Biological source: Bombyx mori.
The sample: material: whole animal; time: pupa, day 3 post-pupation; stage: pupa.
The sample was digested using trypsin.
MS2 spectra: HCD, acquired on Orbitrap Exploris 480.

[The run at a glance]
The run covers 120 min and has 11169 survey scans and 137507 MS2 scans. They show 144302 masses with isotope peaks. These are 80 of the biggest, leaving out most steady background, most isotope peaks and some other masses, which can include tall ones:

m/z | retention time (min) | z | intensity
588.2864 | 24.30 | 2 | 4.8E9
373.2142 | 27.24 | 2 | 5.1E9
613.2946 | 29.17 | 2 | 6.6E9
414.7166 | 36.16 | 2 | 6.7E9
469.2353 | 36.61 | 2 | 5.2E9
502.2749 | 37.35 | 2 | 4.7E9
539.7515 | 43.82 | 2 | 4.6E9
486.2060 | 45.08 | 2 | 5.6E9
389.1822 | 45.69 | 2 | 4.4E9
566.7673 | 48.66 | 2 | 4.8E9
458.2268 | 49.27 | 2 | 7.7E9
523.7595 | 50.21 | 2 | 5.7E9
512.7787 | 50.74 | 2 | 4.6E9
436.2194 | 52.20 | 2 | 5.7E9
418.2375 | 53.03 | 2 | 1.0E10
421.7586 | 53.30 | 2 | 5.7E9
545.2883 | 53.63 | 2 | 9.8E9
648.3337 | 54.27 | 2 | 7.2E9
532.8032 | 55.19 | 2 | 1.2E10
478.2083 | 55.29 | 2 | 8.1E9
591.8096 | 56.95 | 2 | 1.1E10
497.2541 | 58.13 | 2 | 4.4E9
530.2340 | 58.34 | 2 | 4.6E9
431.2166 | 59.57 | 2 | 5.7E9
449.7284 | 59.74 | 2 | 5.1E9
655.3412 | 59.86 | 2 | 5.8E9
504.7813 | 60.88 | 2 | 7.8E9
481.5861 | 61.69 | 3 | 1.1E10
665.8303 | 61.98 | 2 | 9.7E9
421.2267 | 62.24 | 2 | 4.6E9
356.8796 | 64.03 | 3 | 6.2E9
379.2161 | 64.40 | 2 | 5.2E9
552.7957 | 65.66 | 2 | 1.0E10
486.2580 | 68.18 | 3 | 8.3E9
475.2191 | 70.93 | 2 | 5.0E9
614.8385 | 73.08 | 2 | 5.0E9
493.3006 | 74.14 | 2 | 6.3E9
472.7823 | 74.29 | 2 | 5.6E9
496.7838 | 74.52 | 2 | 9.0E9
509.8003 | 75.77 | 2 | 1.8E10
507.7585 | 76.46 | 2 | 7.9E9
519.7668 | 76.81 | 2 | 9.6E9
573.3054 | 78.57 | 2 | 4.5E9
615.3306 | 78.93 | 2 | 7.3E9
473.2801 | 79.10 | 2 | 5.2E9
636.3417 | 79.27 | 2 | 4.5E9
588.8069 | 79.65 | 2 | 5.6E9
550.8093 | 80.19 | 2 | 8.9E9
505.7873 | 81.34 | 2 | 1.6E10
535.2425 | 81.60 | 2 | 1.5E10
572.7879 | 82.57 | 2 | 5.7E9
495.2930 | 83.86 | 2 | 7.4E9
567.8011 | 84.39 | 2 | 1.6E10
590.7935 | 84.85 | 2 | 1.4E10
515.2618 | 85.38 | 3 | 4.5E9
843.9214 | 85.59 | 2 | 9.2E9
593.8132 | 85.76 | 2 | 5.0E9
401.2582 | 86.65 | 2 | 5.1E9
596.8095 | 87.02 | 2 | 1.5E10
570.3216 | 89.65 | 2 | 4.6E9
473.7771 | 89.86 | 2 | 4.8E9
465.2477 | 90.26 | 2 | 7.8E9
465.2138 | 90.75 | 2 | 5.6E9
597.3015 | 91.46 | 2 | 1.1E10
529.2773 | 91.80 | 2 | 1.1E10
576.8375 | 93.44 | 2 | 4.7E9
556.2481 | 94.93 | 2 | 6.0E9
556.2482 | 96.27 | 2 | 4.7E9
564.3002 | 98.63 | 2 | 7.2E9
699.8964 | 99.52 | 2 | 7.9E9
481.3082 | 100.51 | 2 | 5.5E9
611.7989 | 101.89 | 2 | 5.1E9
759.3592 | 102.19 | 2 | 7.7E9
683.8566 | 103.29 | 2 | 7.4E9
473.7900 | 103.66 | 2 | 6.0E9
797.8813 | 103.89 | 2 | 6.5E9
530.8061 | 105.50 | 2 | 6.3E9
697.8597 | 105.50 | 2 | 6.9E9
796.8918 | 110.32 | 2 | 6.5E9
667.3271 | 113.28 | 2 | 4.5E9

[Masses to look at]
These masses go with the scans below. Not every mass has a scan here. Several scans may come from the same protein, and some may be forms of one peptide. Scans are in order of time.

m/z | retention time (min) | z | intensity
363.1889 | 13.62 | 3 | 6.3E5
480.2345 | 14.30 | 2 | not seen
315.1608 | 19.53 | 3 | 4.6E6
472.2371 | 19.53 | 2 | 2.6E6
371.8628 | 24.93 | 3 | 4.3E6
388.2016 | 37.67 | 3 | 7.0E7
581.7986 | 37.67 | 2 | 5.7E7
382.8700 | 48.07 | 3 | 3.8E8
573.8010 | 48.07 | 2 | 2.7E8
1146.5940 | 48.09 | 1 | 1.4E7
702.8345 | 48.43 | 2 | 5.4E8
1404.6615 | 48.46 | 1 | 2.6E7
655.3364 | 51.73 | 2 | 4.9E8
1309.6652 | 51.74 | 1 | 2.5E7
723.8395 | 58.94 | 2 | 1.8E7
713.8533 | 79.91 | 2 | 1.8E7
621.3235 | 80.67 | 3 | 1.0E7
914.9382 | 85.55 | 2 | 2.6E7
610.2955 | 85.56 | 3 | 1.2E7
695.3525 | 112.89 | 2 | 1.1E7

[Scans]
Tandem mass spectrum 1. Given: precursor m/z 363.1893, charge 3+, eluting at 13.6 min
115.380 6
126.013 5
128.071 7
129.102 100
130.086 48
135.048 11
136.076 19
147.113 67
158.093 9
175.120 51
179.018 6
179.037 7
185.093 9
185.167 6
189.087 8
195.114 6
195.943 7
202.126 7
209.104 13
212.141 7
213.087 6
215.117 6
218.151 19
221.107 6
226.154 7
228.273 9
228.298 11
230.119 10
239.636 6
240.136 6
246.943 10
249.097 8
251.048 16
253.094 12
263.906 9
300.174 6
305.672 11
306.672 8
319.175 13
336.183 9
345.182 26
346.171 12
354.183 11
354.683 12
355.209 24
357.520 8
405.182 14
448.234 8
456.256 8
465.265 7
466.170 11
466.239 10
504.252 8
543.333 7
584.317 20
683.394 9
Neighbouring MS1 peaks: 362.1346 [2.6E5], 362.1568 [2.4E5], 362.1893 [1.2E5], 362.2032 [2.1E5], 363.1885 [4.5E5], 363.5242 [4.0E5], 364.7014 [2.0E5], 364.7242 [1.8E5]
Interpreted peaks:
129.102  y(1)-H2O
130.086  y(1)-NH3
147.113  y(1)
212.141  b(2)-CH4SO
218.151  y(2)
355.209  y(3)
357.520  precursor-NH3+++
405.182  b(3)
466.239  y(4)-NH3
504.252  b(4)
584.317  y(5)
683.394  y(6)
Top candidate: KM[Oxidation]EVTQHAK
Est. probability: 95%

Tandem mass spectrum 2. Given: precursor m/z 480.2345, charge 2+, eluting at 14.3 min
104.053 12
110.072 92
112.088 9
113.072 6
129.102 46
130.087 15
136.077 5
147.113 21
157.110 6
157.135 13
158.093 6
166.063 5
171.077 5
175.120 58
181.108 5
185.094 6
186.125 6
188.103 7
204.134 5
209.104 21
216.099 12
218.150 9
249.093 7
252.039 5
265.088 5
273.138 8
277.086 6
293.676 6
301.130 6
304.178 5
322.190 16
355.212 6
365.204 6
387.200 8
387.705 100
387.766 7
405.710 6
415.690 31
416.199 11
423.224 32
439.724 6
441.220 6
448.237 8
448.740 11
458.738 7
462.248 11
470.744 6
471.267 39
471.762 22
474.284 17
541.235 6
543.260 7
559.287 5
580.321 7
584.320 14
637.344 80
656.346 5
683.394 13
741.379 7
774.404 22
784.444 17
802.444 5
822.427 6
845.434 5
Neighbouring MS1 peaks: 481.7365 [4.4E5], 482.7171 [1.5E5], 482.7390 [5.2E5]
Compared with scan 1, the neutral mass is about 128.09 Da lighter. Recurring here: that scan's y(1), y(2), y(3), y(5) and y(6). Moved by the same mass: that scan's b(3) to 277.086 (b(2) here).
Interpreted peaks:
104.053  immonium M
110.072  immonium H
129.102  y(1)-H2O
130.087  y(1)-NH3
147.113  y(1)
218.150  y(2)
249.093  a(2)
277.086  b(2)
355.212  y(3)
448.237  precursor-CH4SO++
584.320  y(5)
683.394  y(6)
Top candidate: M[Oxidation]EVTQHAK
Est. probability: 98%

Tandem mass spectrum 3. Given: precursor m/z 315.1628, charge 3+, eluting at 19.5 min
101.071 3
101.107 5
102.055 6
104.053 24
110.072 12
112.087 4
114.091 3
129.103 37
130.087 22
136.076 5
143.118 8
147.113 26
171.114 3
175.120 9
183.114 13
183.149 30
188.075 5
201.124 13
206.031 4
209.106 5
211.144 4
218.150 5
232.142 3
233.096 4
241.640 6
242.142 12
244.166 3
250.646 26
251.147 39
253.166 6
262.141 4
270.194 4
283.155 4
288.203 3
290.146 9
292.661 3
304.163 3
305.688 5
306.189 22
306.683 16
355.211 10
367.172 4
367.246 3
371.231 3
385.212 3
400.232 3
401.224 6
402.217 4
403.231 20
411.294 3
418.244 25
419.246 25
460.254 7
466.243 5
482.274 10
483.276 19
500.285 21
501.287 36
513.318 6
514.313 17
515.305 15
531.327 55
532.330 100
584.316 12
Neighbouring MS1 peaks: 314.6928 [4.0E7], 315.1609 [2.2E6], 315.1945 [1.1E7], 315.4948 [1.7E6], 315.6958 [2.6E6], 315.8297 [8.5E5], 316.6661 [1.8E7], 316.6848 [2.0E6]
Compared with scan 2, the neutral mass is about 15.99 Da lighter. Recurring here: that scan's y(1), y(2), y(3) and y(5).
Interpreted peaks:
101.071  immonium Q
101.107  immonium K
102.055  immonium E
104.053  immonium M
110.072  immonium H
129.103  y(1)-H2O
130.087  y(1)-NH3
147.113  y(1)
201.124  y(2)-NH3
218.150  y(2)
233.096  a(2)
242.142  y(4)++
292.661  y(5)++
355.211  y(3)
367.172  internal-TQH
466.243  y(4)-NH3
584.316  y(5)
Top candidate: MEVTQHAK
Est. probability: 90%

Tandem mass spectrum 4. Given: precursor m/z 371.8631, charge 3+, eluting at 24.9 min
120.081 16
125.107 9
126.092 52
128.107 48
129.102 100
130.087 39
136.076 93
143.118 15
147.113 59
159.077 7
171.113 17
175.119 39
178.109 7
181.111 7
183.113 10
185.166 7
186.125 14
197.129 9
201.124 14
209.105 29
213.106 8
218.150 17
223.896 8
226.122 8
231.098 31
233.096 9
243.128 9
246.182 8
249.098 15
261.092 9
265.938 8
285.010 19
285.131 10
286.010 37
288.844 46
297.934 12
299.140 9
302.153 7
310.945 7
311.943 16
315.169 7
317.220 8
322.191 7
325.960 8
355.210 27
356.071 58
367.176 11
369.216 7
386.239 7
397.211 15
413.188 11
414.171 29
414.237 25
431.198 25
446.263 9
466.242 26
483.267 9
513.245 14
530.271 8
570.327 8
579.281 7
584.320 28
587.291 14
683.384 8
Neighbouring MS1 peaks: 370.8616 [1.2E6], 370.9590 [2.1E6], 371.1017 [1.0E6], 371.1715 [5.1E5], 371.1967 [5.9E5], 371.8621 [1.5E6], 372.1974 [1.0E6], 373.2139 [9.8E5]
Compared with scan 1, the neutral mass is about 26.02 Da heavier. The peaks in common include that scan's y(1), y(2), y(3), y(5) and y(6). Moved by the same mass: scan 1's b(3) to 431.198, b(4) to 530.271.
Interpreted peaks:
129.102  y(1)-H2O
130.087  y(1)-NH3
143.118  a(1)
147.113  y(1)
171.113  b(1)
178.109  y(3)++
201.124  y(2)-NH3
218.150  y(2)
285.131  b(2)-NH3
302.153  b(2)
355.210  y(3)
367.176  internal-TQH
413.188  b(3)-H2O
414.171  b(3)-NH3
431.198  b(3)
466.242  y(4)-NH3
483.267  y(4)
513.245  b(4)-NH3
530.271  b(4)
584.320  y(5)
683.384  y(6)
Top candidate: [Acetyl]-KMEVTQHAK
Est. probability: 90%

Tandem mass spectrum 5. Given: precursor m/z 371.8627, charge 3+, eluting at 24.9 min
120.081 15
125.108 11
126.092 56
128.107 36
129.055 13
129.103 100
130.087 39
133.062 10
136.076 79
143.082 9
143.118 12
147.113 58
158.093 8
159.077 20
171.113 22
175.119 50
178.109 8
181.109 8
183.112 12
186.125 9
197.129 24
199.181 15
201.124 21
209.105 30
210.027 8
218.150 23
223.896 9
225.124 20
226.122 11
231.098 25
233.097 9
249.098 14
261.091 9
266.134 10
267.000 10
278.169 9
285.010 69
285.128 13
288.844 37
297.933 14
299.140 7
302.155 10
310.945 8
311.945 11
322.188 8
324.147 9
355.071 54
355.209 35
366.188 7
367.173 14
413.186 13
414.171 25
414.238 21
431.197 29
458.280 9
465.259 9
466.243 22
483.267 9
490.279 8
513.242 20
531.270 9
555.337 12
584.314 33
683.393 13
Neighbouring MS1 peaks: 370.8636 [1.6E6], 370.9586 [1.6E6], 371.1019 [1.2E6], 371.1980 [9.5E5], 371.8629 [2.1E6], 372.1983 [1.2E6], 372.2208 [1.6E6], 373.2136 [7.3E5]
Same precursor as scan 4 and at about the same time. Shared peaks include scan 4's b(3), y(1), y(2), y(3), y(3)++, y(4), y(5) and y(6).
Interpreted peaks:
129.103  y(1)-H2O
130.087  y(1)-NH3
143.118  a(1)
147.113  y(1)
171.113  b(1)
178.109  y(3)++
201.124  y(2)-NH3
218.150  y(2)
285.128  b(2)-NH3
302.155  b(2)
355.209  y(3)
366.188  precursor-NH3+++
367.173  internal-TQH
413.186  b(3)-H2O
414.171  b(3)-NH3
431.197  b(3)
465.259  y(4)-H2O
466.243  y(4)-NH3
483.267  y(4)
513.242  b(4)-NH3
584.314  y(5)
683.393  y(6)
Top candidate: [Acetyl]-KMEVTQHAK
Est. probability: 90%

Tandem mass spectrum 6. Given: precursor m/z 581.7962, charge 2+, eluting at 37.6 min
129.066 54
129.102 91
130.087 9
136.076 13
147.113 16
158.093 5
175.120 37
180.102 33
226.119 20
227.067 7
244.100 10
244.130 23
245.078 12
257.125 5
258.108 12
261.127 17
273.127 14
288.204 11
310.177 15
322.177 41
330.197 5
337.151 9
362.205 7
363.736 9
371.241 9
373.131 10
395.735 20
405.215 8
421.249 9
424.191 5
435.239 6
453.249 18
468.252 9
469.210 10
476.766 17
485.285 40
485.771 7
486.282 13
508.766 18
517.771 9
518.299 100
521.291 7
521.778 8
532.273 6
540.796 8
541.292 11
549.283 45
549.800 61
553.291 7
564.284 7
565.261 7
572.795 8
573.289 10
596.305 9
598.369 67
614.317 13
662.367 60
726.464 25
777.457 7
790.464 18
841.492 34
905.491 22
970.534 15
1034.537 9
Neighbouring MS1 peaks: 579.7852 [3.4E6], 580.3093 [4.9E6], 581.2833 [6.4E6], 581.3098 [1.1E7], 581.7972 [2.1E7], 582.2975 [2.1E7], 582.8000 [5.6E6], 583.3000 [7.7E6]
Interpreted peaks:
129.066  b(2)
158.093  y(1)-NH3
175.120  y(1)
258.108  b(3)
288.204  y(2)
363.736  y(6)-CH4SO++
371.241  y(3)-CH4SO
395.735  y(6)++
421.249  y(7)-CH4SO++
435.239  y(3)
453.249  y(7)++
485.285  y(4)-CH4SO
485.771  y(8)-CH4SO++
508.766  y(8)-H2O++
517.771  y(8)++
521.291  y(9)-CH4SO++
549.283  y(4)
549.800  precursor-CH4SO++
553.291  y(9)++
572.795  precursor-H2O++
573.289  precursor-NH3++
596.305  b(6)-H2O
598.369  y(5)-CH4SO
614.317  b(6)
662.367  y(5)
726.464  y(6)-CH4SO
790.464  y(6)
841.492  y(7)-CH4SO
905.491  y(7)
970.534  y(8)-CH4SO
1034.537  y(8)
Top candidate: GAEDKLNM[Oxidation]IR
Est. probability: 99%

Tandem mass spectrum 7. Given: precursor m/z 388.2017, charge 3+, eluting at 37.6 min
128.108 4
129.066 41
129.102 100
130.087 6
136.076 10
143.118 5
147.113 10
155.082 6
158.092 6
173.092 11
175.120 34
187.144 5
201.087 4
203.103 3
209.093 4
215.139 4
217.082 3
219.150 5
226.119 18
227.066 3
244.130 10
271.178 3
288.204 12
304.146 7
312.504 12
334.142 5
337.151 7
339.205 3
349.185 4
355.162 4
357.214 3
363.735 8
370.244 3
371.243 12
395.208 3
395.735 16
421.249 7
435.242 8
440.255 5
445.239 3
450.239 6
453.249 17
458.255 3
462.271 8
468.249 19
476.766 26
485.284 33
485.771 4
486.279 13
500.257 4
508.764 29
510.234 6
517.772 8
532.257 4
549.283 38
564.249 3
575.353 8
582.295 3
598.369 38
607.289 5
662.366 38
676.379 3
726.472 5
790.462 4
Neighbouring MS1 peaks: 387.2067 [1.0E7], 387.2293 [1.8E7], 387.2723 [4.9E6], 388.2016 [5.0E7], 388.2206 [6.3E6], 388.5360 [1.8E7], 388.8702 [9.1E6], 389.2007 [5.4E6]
The same neutral mass as scan 6, in a different charge state and at about the same time. Shared peaks include that scan's y(2), y(3), y(4), y(5), y(6), y(6)++, y(7)++ and y(8)++.
Interpreted peaks:
129.066  b(2)
158.092  y(1)-NH3
175.120  y(1)
271.178  y(2)-NH3
288.204  y(2)
357.214  internal-DKL
363.735  y(6)-CH4SO++
371.243  y(3)-CH4SO
395.735  y(6)++
421.249  y(7)-CH4SO++
435.242  y(3)
453.249  y(7)++
485.284  y(4)-CH4SO
485.771  y(8)-CH4SO++
508.764  y(8)-H2O++
517.772  y(8)++
532.257  y(4)-NH3
549.283  y(4)
598.369  y(5)-CH4SO
662.366  y(5)
790.462  y(6)
Top candidate: GAEDKLNM[Oxidation]IR
Est. probability: 99%

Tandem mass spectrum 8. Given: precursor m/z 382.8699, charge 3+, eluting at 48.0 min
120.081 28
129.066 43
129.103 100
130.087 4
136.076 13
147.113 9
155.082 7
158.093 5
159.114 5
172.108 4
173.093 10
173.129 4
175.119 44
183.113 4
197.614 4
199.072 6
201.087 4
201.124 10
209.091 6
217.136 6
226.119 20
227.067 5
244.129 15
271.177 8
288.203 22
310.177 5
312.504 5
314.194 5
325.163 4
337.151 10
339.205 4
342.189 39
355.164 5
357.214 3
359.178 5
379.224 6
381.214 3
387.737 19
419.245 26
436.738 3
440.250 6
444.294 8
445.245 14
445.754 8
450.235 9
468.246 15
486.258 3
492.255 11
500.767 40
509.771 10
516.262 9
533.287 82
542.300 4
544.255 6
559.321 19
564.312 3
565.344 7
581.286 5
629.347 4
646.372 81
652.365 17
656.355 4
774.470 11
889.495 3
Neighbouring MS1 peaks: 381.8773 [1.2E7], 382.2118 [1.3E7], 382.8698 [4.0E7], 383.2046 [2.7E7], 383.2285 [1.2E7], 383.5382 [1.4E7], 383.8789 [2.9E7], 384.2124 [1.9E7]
Relative to scan 6, this peptide measures about 15.99 Da lighter. The peaks in common include that scan's b(2), y(1) and y(2). Shifted by that mass, divided by the ion's charge: scan 6's y(3) to 419.245, y(4) to 533.287, y(5) to 646.372, y(6) to 774.470, y(6)++ to 387.737.
Interpreted peaks:
129.066  b(2)
158.093  y(1)-NH3
173.093  internal-AE-CO
175.119  y(1)
201.087  internal-AE
244.129  internal-DK
271.177  y(2)-NH3
288.203  y(2)
357.214  internal-DKL
359.178  internal-LNM
379.224  y(6)-NH3++
387.737  y(6)++
419.245  y(3)
436.738  y(7)-NH3++
486.258  internal-EDKL
500.767  y(8)-H2O++
509.771  y(8)++
516.262  y(4)-NH3
533.287  y(4)
629.347  y(5)-NH3
646.372  y(5)
774.470  y(6)
889.495  y(7)
Top candidate: GAEDKLNMIR
Est. probability: 99%

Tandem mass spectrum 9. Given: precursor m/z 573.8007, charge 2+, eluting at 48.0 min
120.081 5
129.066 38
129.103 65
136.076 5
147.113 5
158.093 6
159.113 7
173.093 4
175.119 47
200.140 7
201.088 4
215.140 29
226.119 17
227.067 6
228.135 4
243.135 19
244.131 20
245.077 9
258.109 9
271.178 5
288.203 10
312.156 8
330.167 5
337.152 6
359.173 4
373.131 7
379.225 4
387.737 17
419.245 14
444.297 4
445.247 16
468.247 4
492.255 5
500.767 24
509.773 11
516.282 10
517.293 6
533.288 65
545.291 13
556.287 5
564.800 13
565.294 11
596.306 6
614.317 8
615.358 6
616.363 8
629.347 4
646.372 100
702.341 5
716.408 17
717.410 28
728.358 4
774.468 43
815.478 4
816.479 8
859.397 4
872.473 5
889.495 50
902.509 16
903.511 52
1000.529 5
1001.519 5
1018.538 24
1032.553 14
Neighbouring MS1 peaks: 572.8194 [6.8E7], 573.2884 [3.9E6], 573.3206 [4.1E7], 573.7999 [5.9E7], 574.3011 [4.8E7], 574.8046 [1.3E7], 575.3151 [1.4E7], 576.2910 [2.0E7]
Same neutral mass as scan 8, at another charge and at about the same time. The peaks in common include that scan's y(2), y(3), y(4), y(5), y(6), y(6)++, y(7) and y(8)++.
Interpreted peaks:
129.066  b(2)
158.093  y(1)-NH3
173.093  internal-AE-CO
175.119  y(1)
200.140  internal-LN-CO
201.088  internal-AE
227.067  internal-ED-H2O
228.135  internal-LN
244.131  internal-DK
245.077  internal-ED
258.109  b(3)
271.178  y(2)-NH3
288.203  y(2)
359.173  internal-LNM
379.225  y(6)-NH3++
387.737  y(6)++
419.245  y(3)
445.247  y(7)++
500.767  y(8)-H2O++
509.773  y(8)++
533.288  y(4)
545.291  y(9)++
564.800  precursor-H2O++
565.294  precursor-NH3++
596.306  b(6)-H2O
614.317  b(6)
629.347  y(5)-NH3
646.372  y(5)
728.358  b(7)
774.468  y(6)
859.397  b(8)
872.473  y(7)-NH3
889.495  y(7)
1000.529  y(8)-H2O
1001.519  y(8)-NH3
1018.538  y(8)
Top candidate: GAEDKLNMIR
Est. probability: 99%

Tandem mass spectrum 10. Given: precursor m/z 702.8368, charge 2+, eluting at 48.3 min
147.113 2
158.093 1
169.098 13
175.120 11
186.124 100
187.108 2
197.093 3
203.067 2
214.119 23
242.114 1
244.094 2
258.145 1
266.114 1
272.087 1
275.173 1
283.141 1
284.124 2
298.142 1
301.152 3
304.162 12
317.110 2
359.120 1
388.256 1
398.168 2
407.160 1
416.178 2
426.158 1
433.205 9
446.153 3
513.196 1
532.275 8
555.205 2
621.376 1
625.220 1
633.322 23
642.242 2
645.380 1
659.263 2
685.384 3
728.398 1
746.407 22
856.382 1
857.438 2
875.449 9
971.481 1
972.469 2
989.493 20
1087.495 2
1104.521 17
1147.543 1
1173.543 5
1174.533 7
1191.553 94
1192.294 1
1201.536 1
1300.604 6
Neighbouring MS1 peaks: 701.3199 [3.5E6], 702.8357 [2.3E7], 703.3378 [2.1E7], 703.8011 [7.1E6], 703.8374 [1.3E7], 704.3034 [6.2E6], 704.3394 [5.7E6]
Interpreted peaks:
158.093  y(1)-NH3
169.098  internal-VS-H2O
175.120  y(1)
186.124  a(2)
187.108  internal-VS
197.093  b(2)-NH3
203.067  internal-SD
214.119  b(2)
244.094  internal-NE
283.141  b(3)-H2O
284.124  b(3)-NH3
301.152  b(3)
304.162  y(2)
317.110  internal-SDN
359.120  internal-DNE
398.168  b(4)-H2O
416.178  b(4)
433.205  y(3)
446.153  internal-SDNE
513.196  b(5)-NH3
532.275  y(4)
633.322  y(5)
642.242  b(6)-NH3
659.263  b(6)
728.398  y(6)-H2O
746.407  y(6)
857.438  y(7)-H2O
875.449  y(7)
971.481  y(8)-H2O
972.469  b(9)
989.493  y(8)
1087.495  y(9)-NH3
1104.521  y(9)
1173.543  y(10)-H2O
1174.533  y(10)-NH3
1191.553  y(10)
Top candidate: NVSDNELTVEER
Est. probability: 99%

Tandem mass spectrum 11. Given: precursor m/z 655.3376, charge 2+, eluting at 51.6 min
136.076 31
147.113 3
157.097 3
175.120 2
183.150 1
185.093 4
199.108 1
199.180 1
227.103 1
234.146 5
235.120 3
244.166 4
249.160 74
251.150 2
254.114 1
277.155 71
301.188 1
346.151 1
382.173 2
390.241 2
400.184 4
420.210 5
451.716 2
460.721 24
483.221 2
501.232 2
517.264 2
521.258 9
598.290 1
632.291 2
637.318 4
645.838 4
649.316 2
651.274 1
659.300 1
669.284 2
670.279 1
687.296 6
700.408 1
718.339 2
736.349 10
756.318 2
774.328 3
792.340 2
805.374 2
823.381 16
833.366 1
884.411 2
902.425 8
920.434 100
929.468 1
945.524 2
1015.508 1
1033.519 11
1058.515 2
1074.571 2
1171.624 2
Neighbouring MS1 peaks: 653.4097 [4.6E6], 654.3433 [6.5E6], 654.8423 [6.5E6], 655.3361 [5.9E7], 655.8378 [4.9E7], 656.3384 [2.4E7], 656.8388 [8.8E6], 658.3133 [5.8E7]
Interpreted peaks:
136.076  immonium Y
147.113  y(1)
157.097  internal-PS-CO
185.093  internal-PS
234.146  y(2)
249.160  a(2)
277.155  b(2)
390.241  b(3)
400.184  internal-PSSQ
420.210  y(4)
451.716  y(9)-H2O++
460.721  y(9)++
501.232  internal-PSSQT
517.264  y(10)++
521.258  y(5)
632.291  y(6)-NH3
649.316  y(6)
718.339  y(7)-H2O
736.349  y(7)
805.374  y(8)-H2O
823.381  y(8)
902.425  y(9)-H2O
920.434  y(9)
929.468  b(9)-H2O
1015.508  y(10)-H2O
1033.519  y(10)
1058.515  b(10)-H2O
Top candidate: YLIPSSQTGESK
Est. probability: 99%

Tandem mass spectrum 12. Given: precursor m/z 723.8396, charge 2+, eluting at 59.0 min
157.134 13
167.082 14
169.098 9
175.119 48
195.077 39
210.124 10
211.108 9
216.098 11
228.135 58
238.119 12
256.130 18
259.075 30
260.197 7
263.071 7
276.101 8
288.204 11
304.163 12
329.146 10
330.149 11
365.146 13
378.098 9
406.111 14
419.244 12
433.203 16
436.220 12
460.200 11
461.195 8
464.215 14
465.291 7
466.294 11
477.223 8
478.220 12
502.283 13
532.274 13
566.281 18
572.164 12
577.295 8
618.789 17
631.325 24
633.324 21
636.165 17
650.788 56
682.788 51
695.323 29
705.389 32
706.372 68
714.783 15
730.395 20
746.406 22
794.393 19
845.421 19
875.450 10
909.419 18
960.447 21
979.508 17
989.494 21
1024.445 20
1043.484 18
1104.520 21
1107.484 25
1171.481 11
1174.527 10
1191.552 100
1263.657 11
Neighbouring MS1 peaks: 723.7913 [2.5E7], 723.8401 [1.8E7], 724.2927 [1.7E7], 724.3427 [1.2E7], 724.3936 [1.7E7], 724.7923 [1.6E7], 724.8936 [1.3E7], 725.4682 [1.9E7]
Compared with scan 10, this peptide measures about 42.01 Da heavier. Recurring here: that scan's y(3), y(4), y(5), y(6), y(7), y(8), y(9) and y(10). Moved by the same mass: scan 10's b(2) to 256.130.
Interpreted peaks:
175.119  y(1)
228.135  a(2)
238.119  b(2)-H2O
256.130  b(2)
304.163  y(2)
433.203  y(3)
532.274  y(4)
633.324  y(5)
746.406  y(6)
875.450  y(7)
989.494  y(8)
1104.520  y(9)
1174.527  y(10)-NH3
1191.552  y(10)
Top candidate: [Acetyl]-NVSDNELTVEER
Est. probability: 75%

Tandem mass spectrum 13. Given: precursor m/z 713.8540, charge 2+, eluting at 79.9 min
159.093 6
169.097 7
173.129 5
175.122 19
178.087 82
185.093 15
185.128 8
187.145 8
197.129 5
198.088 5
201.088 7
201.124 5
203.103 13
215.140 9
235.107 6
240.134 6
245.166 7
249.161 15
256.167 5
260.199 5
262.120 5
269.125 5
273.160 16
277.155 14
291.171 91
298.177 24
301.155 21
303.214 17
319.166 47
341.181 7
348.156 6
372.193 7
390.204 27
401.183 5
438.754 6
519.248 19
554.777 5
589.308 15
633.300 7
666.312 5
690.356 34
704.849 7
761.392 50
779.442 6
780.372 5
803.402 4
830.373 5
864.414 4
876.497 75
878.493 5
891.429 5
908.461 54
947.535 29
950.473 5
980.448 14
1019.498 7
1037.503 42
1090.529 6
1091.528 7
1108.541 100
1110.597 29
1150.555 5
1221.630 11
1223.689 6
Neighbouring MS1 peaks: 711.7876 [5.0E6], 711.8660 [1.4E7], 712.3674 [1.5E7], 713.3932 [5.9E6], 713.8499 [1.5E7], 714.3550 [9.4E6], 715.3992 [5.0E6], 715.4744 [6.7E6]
Interpreted peaks:
178.087  a(1)
185.128  internal-LA
201.088  internal-AE
291.171  a(2)
301.155  b(2)-H2O
303.214  y(2)
319.166  b(2)
348.156  internal-AEF
372.193  b(3)-H2O
390.204  b(3)
519.248  b(4)
554.777  y(10)++
589.308  y(5)
666.312  b(5)
690.356  y(6)
704.849  precursor-H2O++
761.392  y(7)
891.429  y(8)-NH3
908.461  y(8)
1019.498  y(9)-H2O
1037.503  y(9)
1090.529  y(10)-H2O
1091.528  y(10)-H2O M+1
1108.541  y(10)
1221.630  y(11)
Top candidate: [Acetyl]-YLAEFATGNDRK
Est. probability: 70%

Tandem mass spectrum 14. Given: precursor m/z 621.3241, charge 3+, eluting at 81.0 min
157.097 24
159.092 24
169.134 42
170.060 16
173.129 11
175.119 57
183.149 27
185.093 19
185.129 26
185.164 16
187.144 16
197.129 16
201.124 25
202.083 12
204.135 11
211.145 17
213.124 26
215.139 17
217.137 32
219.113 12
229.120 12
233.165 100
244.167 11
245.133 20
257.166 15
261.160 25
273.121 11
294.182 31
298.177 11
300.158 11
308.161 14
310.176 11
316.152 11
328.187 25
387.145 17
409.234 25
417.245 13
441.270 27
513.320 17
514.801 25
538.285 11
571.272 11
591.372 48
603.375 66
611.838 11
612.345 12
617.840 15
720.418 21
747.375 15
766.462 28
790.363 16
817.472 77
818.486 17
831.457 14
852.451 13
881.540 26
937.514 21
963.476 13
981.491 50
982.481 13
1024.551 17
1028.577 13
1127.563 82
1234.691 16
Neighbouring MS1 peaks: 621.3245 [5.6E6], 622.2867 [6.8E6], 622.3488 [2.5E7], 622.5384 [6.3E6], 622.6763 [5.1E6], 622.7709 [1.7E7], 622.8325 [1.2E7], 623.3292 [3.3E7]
Interpreted peaks:
157.097  a(2)
175.119  y(1)
185.093  b(2)
387.145  b(4)
409.234  y(7)++
571.272  b(6)
720.418  y(6)
817.472  y(7)
Top candidate: [Acetyl]-AASDIAMTELPPTHPIR
Est. probability: 40%

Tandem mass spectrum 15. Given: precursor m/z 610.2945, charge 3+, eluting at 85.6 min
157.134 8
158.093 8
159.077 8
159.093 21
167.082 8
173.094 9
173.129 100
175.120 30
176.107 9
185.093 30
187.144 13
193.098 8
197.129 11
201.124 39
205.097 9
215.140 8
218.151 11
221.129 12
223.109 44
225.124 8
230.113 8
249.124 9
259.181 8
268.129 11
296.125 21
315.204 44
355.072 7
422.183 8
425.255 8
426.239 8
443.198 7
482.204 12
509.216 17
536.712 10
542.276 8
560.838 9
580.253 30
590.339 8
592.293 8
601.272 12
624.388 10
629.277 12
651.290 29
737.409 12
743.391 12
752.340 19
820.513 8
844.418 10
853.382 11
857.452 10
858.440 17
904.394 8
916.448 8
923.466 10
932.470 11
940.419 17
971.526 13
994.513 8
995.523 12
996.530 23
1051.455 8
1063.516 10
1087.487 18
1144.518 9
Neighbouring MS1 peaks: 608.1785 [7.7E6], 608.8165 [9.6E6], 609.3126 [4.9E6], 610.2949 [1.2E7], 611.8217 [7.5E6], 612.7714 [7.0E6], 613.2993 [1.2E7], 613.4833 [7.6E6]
Interpreted peaks:
158.093  y(1)-NH3
159.093  immonium W
173.129  a(2)
175.120  y(1)
201.124  b(2)
230.113  internal-AAS
422.183  y(3)
509.216  y(4)
580.253  y(5)
651.290  y(6)
752.340  y(7)
853.382  y(8)
940.419  y(9)
1087.487  y(10)
Top candidate: TVAGGAWVFSTTAASSC[Carbamidomethyl]R
Est. probability: 99%

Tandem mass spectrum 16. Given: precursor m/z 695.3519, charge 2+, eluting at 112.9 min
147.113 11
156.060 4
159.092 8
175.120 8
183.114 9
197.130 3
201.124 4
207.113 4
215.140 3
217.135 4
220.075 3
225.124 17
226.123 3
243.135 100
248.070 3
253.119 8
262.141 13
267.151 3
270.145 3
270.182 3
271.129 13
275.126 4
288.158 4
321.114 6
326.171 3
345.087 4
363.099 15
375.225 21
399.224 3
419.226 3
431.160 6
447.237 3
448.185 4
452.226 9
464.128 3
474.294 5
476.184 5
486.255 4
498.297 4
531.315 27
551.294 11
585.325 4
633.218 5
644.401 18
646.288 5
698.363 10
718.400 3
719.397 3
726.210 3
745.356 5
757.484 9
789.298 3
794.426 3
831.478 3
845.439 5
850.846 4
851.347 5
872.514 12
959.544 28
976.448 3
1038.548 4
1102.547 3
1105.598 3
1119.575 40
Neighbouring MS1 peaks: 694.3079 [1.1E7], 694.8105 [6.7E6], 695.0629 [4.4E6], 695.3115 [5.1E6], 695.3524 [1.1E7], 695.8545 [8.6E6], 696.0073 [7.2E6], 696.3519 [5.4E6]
Interpreted peaks:
147.113  y(1)
220.075  internal-C[Carbamidomethyl]S-CO
243.135  a(2)
248.070  internal-C[Carbamidomethyl]S
253.119  b(2)-H2O
262.141  y(2)
270.182  internal-LGV
271.129  b(2)
345.087  internal-C[Carbamidomethyl]SD-H2O
363.099  internal-C[Carbamidomethyl]SD
375.225  y(3)
399.224  internal-DILG
431.160  b(3)
474.294  y(4)
476.184  internal-IC[Carbamidomethyl]SD
531.315  y(5)
633.218  b(5)
644.401  y(6)
757.484  y(7)
872.514  y(8)
959.544  y(9)
1102.547  y(10)-NH3
1119.575  y(10)
Top candidate: [Acetyl]-DIC[Carbamidomethyl]SDILGVLDK
Est. probability: 75%

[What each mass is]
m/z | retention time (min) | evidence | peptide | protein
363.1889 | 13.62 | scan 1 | KM[Oxidation]EVTQHAK | RpL37A
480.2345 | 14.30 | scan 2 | M[Oxidation]EVTQHAK | RpL37A
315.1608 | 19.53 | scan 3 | MEVTQHAK | RpL37A
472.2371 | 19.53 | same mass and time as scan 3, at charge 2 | MEVTQHAK | RpL37A
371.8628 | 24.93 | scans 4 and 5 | [Acetyl]-KMEVTQHAK | RpL37A
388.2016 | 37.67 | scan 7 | GAEDKLNM[Oxidation]IR | 14-3-3 protein epsilon (Q1HPT4)
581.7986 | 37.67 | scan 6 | GAEDKLNM[Oxidation]IR | 14-3-3 protein epsilon (Q1HPT4)
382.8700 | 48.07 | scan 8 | GAEDKLNMIR | 14-3-3 protein epsilon (Q1HPT4)
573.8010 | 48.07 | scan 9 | GAEDKLNMIR | 14-3-3 protein epsilon (Q1HPT4)
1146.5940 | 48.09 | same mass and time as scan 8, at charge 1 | GAEDKLNMIR | 14-3-3 protein epsilon (Q1HPT4)
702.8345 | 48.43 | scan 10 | NVSDNELTVEER | 14-3-3 protein epsilon (Q1HPT4)
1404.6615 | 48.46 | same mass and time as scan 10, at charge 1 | NVSDNELTVEER | 14-3-3 protein epsilon (Q1HPT4)
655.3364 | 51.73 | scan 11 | YLIPSSQTGESK | 14-3-3 protein epsilon (Q1HPT4)
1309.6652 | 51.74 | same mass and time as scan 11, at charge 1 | YLIPSSQTGESK | 14-3-3 protein epsilon (Q1HPT4)
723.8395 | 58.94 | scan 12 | [Acetyl]-NVSDNELTVEER (uncertain) | 14-3-3 protein epsilon (Q1HPT4), if the peptide is right
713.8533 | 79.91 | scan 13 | [Acetyl]-YLAEFATGNDRK (uncertain) | 14-3-3 protein epsilon (Q1HPT4), if the peptide is right
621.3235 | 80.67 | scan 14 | [Acetyl]-AASDIAMTELPPTHPIR (only a guess) | 14-3-3 protein epsilon (Q1HPT4), if the peptide is right
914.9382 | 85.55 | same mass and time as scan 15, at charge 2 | TVAGGAWVFSTTAASSC[Carbamidomethyl]R | RpL37A
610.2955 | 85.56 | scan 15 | TVAGGAWVFSTTAASSC[Carbamidomethyl]R | RpL37A
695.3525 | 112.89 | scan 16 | [Acetyl]-DIC[Carbamidomethyl]SDILGVLDK (uncertain) | 14-3-3 protein epsilon (Q1HPT4), if the peptide is right

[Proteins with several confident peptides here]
- Scans 1, 2, 3, 4, 5 and 15: 3 peptides of Ribosomal protein L37A (RpL37A, Q5UAP9). These scans cover residues 28-36 and 63-80 of its 90 residues.
- Scans 6, 7, 8, 9, 10 and 11: 3 peptides of 14-3-3 protein epsilon (778465, Q1HPT4). These scans cover residues 34-45, 77-86 and 110-121 of its 262 residues. Scans 12, 13, 14 and 16 may belong here too.